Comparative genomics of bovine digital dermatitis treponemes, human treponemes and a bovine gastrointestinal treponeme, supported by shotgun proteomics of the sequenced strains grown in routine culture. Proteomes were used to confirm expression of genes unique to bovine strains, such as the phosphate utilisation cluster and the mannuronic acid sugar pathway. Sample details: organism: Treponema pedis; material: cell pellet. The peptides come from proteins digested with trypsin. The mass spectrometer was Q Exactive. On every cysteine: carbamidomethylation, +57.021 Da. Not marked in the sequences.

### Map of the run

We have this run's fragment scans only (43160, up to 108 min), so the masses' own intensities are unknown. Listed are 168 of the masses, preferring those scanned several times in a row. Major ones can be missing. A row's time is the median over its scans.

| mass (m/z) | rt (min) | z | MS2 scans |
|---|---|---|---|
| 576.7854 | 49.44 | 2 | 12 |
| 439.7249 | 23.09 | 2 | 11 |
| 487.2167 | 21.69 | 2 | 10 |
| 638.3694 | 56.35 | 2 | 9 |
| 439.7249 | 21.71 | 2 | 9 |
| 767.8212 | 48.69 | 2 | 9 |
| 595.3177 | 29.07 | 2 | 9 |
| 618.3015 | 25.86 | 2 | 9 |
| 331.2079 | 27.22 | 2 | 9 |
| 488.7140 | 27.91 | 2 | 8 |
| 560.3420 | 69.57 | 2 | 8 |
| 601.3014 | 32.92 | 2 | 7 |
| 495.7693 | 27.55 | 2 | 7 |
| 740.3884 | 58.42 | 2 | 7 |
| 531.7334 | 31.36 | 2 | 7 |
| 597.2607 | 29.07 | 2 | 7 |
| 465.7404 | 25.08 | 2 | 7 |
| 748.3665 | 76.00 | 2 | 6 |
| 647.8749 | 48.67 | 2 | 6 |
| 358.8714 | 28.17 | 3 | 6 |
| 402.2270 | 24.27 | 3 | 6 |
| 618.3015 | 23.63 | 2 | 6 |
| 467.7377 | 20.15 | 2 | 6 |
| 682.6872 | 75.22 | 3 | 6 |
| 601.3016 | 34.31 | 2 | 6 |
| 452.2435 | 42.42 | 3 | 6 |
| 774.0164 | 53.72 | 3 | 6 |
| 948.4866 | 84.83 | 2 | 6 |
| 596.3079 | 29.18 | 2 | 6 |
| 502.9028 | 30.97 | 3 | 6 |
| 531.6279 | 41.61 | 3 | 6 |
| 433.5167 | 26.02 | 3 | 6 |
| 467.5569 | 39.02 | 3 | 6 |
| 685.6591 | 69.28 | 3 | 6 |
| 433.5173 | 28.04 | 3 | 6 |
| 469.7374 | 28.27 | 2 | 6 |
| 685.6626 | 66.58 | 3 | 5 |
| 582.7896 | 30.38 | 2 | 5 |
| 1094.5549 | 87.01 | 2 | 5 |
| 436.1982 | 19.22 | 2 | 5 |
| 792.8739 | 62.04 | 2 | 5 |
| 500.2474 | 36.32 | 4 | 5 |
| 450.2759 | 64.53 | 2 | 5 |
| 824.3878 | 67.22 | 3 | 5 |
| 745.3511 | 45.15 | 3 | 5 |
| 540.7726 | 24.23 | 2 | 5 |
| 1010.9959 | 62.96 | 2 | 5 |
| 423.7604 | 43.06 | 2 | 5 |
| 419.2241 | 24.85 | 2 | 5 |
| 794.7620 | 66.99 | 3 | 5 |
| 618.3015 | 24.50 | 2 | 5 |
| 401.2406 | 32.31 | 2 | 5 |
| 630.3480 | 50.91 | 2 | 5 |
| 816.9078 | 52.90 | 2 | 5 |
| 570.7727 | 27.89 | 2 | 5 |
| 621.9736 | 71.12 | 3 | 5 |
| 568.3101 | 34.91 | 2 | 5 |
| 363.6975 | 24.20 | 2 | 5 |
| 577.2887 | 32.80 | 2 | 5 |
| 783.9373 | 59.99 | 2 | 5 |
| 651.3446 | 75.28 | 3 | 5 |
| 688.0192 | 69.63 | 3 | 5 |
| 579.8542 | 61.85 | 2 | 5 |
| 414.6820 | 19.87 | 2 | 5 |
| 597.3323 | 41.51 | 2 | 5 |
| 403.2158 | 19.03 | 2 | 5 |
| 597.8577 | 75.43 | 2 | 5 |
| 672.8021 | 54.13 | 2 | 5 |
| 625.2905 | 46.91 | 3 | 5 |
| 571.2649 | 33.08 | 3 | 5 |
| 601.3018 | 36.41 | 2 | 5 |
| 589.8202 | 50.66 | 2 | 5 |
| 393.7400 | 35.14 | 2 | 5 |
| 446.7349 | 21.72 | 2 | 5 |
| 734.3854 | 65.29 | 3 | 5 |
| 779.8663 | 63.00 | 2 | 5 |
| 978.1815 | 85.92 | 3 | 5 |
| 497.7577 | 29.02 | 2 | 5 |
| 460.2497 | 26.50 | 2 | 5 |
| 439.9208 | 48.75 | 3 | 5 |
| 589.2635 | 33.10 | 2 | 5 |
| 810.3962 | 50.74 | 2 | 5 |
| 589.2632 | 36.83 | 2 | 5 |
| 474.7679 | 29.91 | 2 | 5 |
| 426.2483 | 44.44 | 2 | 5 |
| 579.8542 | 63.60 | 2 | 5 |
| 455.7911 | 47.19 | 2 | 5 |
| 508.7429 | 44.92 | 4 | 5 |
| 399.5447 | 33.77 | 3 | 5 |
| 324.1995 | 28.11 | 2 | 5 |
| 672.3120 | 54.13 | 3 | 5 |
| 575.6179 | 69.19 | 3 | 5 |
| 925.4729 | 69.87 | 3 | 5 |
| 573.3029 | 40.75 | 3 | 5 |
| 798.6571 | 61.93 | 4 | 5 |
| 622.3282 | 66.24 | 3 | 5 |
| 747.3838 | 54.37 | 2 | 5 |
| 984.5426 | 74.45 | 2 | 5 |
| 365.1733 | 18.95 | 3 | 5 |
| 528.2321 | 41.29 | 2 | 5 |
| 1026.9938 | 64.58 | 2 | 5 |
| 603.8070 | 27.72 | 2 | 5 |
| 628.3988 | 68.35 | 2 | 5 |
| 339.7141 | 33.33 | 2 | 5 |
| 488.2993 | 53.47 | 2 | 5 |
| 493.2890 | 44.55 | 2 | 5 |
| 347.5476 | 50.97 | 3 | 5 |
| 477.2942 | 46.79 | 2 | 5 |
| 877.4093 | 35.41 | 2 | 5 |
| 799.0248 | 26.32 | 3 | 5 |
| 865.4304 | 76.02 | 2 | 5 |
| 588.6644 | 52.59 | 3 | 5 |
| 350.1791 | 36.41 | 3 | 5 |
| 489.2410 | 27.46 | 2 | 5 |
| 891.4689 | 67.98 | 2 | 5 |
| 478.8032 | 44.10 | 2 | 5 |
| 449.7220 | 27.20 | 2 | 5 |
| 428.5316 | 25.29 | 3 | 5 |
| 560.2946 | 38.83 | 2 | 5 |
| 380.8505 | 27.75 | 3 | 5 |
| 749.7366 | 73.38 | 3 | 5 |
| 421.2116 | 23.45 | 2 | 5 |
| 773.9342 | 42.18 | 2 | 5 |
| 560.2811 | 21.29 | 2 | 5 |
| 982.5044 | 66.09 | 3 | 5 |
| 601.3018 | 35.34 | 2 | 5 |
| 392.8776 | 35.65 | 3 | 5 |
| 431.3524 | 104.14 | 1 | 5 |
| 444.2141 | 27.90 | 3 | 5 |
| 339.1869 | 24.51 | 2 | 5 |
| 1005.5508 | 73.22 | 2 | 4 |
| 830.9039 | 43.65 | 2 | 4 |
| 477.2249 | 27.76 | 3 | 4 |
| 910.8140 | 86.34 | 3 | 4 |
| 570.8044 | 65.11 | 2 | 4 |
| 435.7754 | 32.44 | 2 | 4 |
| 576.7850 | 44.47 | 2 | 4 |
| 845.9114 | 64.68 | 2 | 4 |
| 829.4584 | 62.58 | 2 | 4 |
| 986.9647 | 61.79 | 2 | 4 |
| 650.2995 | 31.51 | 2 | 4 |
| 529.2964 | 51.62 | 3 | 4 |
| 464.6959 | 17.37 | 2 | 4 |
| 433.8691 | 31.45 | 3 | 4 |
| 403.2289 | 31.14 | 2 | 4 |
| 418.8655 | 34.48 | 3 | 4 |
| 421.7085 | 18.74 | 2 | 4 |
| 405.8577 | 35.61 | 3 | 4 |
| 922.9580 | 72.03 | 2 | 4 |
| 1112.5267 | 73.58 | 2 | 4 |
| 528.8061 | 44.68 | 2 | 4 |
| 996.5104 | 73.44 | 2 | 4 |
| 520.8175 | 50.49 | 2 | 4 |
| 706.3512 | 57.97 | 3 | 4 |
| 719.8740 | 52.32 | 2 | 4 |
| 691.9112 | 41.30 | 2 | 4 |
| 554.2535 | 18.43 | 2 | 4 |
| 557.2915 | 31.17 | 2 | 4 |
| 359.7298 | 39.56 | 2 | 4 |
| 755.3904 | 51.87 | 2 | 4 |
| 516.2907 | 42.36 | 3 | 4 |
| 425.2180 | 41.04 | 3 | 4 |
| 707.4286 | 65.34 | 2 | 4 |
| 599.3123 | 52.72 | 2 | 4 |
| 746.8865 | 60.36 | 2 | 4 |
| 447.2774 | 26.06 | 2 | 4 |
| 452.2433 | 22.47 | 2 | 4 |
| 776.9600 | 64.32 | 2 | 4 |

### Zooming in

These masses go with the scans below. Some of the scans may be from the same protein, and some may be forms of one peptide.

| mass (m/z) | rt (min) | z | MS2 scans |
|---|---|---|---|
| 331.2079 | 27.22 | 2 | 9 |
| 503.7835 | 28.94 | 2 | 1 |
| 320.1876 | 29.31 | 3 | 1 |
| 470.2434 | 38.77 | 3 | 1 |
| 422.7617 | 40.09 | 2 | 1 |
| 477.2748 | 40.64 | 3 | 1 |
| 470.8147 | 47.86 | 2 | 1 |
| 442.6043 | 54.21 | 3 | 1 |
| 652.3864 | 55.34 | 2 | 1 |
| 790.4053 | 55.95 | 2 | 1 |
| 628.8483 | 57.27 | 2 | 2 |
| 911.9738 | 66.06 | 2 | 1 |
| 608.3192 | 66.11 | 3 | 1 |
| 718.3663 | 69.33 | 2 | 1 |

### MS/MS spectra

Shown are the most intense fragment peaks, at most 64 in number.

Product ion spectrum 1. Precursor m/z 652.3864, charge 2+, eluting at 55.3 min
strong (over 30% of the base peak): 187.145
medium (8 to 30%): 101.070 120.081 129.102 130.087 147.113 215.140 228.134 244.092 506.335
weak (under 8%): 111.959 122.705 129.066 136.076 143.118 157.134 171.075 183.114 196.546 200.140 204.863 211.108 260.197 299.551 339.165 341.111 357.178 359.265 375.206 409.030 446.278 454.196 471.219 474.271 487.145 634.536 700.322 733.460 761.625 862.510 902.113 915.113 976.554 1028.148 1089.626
Ranking: {"TIINEGGIFVIK": "99%"}
Interpreted peaks: 120.081 immonium F, 129.102 y1-18, 130.087 y1-17, 147.113 y1, 187.145 a2, 200.140 IN-28 internal, 215.140 b2, 228.134 IN internal, 244.092 NE internal, 260.197 y2, 339.165 INE-18 internal, 357.178 INE internal, 359.265 y3, 375.206 GGIF internal, 506.335 y4, 733.460 y7, 862.510 y8, 976.554 y9, 1089.626 y10

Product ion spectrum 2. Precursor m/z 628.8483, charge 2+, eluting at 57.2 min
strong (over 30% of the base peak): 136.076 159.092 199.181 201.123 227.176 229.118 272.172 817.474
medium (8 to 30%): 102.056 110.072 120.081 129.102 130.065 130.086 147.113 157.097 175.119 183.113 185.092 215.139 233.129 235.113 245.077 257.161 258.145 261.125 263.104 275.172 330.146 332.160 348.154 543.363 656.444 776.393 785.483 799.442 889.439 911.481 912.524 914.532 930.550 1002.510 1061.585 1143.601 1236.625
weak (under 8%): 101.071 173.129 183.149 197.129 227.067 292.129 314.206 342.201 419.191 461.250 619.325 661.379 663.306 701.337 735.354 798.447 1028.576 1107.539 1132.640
Ranking: {"IDNEELAALLR": "99%"}
Interpreted peaks: 102.056 immonium E, 175.119 y1, 201.123 a2, 229.118 b2, 543.363 y5, 656.444 y6, 785.483 y7, 914.532 y8, 1028.576 y9, 1143.601 y10

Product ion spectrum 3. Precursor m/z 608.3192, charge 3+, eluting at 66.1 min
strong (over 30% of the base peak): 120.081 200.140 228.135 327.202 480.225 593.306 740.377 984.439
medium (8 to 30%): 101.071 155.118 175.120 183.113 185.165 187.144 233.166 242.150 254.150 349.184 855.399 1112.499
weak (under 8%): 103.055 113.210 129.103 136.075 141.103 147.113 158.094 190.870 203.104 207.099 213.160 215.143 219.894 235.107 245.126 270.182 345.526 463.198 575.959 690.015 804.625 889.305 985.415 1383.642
Ranking: {"NLVLGTLQEDFIM[Oxidation]SAR": "99%"}
Interpreted peaks: 101.071 immonium Q, 120.081 immonium F, 158.094 y1-17, 175.120 y1, 185.165 LV-28 internal, 200.140 a2, 213.160 LV internal, 228.135 b2, 242.150 LQ internal, 270.182 VLG internal, 327.202 b3, 463.198 y4-17, 480.225 y4, 593.306 y5, 740.377 y6, 855.399 y7, 984.439 y8, 1112.499 y9, 1383.642 y12

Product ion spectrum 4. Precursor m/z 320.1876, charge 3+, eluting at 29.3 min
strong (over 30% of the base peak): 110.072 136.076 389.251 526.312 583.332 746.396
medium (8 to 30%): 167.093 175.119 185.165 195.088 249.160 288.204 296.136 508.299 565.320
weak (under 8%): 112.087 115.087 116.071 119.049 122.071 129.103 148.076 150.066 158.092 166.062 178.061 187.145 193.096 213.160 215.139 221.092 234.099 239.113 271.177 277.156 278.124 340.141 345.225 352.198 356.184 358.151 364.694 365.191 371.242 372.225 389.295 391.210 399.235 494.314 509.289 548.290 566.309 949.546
Ranking: {"VLYGHTLR": "99%"}
Interpreted peaks: 110.072 immonium H, 112.087 immonium R-17, 136.076 immonium Y, 158.092 y1-17, 167.093 GH-28 internal, 175.119 y1, 185.165 a2, 187.145 TL-28 internal, 193.096 YG-28 internal, 195.088 GH internal, 213.160 b2, 215.139 TL internal, 221.092 YG internal, 239.113 HT internal, 249.160 LY-28 internal, 271.177 y2-17, 277.156 LY internal, 278.124 GHT-18 internal, 288.204 y2, 296.136 GHT internal, 352.198 HTL internal, 358.151 YGH internal, 364.694 y6-18^2, 365.191 y6-17^2, 371.242 y3-18, 372.225 y3-17, 389.251 y3, 508.299 y4-18, 509.289 y4-17, 526.312 y4, 565.320 y5-18, 566.309 y5-17, 583.332 y5, 746.396 y6

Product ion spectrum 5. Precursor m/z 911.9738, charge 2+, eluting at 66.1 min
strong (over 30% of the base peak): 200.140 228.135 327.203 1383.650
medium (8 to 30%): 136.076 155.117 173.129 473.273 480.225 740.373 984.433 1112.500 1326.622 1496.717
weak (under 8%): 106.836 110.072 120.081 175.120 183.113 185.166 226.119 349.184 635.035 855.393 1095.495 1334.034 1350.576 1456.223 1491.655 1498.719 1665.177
The same neutral mass as scan 3, at another charge and at about the same time. The peaks in common include scan 3's b3, y1, y4, y6, y7, y8, y9 and y12.
Ranking: {"NLVLGTLQEDFIM[Oxidation]SAR": "99%"}
Interpreted peaks: 120.081 immonium F, 175.120 y1, 200.140 a2, 228.135 b2, 327.203 b3, 480.225 y4, 740.373 y6, 855.393 y7, 984.433 y8, 1095.495 y9-17, 1112.500 y9, 1326.622 y11, 1383.650 y12, 1496.717 y13

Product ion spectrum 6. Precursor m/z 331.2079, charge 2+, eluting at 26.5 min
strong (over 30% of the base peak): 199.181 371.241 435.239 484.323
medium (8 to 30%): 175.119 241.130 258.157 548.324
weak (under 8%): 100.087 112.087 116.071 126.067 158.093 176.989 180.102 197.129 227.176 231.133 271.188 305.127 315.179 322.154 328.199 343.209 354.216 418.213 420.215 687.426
Ranking: unknown

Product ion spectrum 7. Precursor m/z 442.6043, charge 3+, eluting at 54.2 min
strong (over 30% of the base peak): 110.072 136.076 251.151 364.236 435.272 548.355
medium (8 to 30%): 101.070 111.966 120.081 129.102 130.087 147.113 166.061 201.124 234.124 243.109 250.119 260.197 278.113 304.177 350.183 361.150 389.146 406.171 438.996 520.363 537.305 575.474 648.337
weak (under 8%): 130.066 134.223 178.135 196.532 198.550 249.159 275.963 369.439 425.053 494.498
Ranking: {"LHLAILQNYIK": "99%"}
Interpreted peaks: 101.070 immonium Q, 110.072 immonium H, 129.102 y1-18, 130.087 y1-17, 136.076 immonium Y, 147.113 y1, 243.109 QN internal, 250.119 NY-28 internal, 251.151 b2, 260.197 y2, 278.113 NY internal, 364.236 b3, 406.171 QNY internal, 435.272 b4, 520.363 a5, 537.305 y4, 548.355 b5, 648.337 y5-17

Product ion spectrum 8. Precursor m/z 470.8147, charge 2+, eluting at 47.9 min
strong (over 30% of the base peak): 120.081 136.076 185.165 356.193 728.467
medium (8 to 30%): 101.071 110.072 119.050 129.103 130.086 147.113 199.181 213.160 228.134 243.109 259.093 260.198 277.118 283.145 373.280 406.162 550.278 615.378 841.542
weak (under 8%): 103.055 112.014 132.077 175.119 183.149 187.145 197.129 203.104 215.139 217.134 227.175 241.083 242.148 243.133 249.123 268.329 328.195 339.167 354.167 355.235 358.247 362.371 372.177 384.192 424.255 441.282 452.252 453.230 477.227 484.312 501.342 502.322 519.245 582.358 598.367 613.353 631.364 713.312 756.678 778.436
Ranking: {"VLINQLLK": "99%"}
Interpreted peaks: 101.071 immonium Q, 129.103 y1-18, 130.086 y1-17, 147.113 y1, 185.165 a2, 213.160 b2, 260.198 y2, 355.235 QLL internal, 356.193 INQ internal, 373.280 y3, 484.312 y4-17, 501.342 y4, 615.378 y5, 728.467 y6, 841.542 y7

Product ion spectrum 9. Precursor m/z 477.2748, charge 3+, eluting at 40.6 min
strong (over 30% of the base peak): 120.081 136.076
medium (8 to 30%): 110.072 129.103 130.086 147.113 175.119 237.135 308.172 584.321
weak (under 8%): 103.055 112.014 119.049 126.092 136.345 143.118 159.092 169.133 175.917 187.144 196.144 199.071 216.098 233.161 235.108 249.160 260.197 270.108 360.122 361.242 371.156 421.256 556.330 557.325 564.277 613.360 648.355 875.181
Ranking: {"VHAIYVVDTATIK": "99%"}
Interpreted peaks: 110.072 immonium H, 129.103 y1-18, 130.086 y1-17, 136.076 immonium Y, 147.113 y1, 237.135 b2, 260.197 y2, 308.172 b3, 361.242 y3, 421.256 b4, 584.321 b5, 648.355 y6

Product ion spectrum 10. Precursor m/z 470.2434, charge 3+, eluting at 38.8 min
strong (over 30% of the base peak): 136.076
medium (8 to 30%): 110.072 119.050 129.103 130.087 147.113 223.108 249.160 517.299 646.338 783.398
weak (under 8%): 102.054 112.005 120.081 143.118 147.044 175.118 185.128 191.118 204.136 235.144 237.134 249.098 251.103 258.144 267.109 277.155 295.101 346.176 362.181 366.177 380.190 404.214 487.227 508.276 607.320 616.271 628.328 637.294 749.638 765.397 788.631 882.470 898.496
Ranking: {"YLSYVHELGAEK": "99%"}
Interpreted peaks: 102.054 immonium E, 110.072 immonium H, 129.103 y1-18, 130.087 y1-17, 136.076 immonium Y, 147.113 y1, 223.108 SY-28 internal, 237.134 VH internal, 249.098 HE-18 internal, 249.160 a2, 251.103 SY internal, 258.144 y2-18, 267.109 HE internal, 277.155 b2, 346.176 b3-18, 362.181 HEL-18 internal, 366.177 VHE internal, 380.190 HEL internal, 404.214 y4, 487.227 SYVH internal, 517.299 y5, 628.328 y6-18, 646.338 y6, 765.397 y7-18, 783.398 y7, 882.470 y8

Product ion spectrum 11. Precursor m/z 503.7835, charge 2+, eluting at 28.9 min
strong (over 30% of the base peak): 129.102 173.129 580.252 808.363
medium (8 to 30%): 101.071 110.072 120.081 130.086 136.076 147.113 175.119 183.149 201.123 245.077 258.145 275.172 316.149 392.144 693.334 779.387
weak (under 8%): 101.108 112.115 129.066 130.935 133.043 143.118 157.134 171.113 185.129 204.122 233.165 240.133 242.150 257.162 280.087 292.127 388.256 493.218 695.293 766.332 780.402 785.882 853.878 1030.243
Ranking: {"KVDEFLQK": "80%"}
Interpreted peaks: 101.071 immonium Q, 101.108 a1, 120.081 immonium F, 129.102 y1-18, 130.086 y1-17, 147.113 y1, 257.162 y2-18, 258.145 y2-17, 275.172 y2, 388.256 y3, 392.144 DEF internal, 779.387 y6
Likely co-fragmented peptide: SLDLSGCTR [z=2] - 175.119 y1, 201.123 b2, 316.149 b3, 493.218 y4, 580.252 y5, 693.334 y6, 808.363 y7

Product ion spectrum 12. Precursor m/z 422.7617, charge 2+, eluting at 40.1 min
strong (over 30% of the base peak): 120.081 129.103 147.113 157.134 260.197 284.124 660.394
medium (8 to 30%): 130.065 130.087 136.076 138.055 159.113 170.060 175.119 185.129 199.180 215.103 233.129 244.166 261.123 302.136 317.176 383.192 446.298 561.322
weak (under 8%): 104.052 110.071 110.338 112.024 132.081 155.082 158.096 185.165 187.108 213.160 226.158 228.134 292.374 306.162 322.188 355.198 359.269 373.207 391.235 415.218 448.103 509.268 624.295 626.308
Ranking: {"ALVDSVLK": "99%"}
Interpreted peaks: 129.103 y1-18, 130.087 y1-17, 147.113 y1, 157.134 a2, 185.129 b2, 260.197 y2, 284.124 VDS-18 internal, 302.136 VDS internal, 322.188 y6-17^2, 359.269 y3, 415.218 LVDS internal, 446.298 y4, 561.322 y5, 660.394 y6

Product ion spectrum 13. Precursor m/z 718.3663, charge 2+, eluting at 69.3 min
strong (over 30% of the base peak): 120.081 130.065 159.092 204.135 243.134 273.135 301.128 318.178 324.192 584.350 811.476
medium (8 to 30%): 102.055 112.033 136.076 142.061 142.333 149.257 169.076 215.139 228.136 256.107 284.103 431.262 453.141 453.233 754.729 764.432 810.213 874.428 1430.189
Ranking: {"NWEEIFSVINGK": "90%"}
Interpreted peaks: 102.055 immonium E, 120.081 immonium F, 159.092 immonium W, 204.135 y2, 215.139 EI-28 internal, 228.136 IN internal, 243.134 EI internal, 273.135 a2, 284.103 b2-17, 301.128 b2, 318.178 y3, 431.262 y4, 764.432 y7

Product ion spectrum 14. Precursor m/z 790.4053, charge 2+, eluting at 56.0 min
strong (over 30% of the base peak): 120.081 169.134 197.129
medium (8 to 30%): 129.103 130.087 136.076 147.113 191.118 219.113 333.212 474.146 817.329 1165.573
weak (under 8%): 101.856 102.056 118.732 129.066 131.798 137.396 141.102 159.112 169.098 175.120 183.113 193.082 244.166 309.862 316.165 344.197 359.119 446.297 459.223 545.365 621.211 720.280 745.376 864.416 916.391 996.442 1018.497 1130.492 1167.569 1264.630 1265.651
Ranking: not identified

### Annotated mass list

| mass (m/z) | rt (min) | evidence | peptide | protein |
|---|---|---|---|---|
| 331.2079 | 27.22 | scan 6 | unassigned | - |
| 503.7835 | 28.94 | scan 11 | KVDEFLQK (uncertain) | Uncharacterized protein (S6A912), if the peptide is right |
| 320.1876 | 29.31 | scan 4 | VLYGHTLR | ABC transporter permease (A0A0B7H2G6) |
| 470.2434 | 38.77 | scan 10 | YLSYVHELGAEK | UspA domain-containing protein (S6A802) |
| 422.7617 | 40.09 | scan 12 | ALVDSVLK | Uncharacterized protein (S6A912) |
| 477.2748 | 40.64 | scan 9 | VHAIYVVDTATIK | UspA domain-containing protein (S6A802) |
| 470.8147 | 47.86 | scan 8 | VLINQLLK | mgtE |
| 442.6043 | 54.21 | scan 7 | LHLAILQNYIK | Uncharacterized protein (S6A912) |
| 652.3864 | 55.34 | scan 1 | TIINEGGIFVIK | Uncharacterized protein (S6A912) |
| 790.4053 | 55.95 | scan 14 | unassigned | - |
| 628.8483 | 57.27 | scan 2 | IDNEELAALLR | Uncharacterized protein (S6A912) |
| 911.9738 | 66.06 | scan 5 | NLVLGTLQEDFIM[Oxidation]SAR | ABC transporter permease (A0A0B7H2G6) |
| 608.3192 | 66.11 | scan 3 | NLVLGTLQEDFIM[Oxidation]SAR | ABC transporter permease (A0A0B7H2G6) |
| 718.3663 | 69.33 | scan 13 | NWEEIFSVINGK | Uncharacterized protein (S6A912) |

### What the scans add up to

- Scans 1, 2, 7, 12 and 13: 5 peptides of Uncharacterized protein (TPE_2300, S6A912, Treponema pedis). These scans cover residues 330-340, 388-399, 419-429, 790-801 and 815-822 of its 822 residues. Scan 11 may belong here too.
- Scans 3, 4 and 5: 2 peptides of ABC transporter permease (FUT82_05590, A0A0B7H2G6, Treponema phagedenis). These scans cover residues 231-246 and 255-262 of its 346 residues.
- Scans 9 and 10: 2 peptides of UspA domain-containing protein (TPE_0483, S6A802, Treponema pedis). These scans cover residues 37-49 and 76-87 of its 162 residues.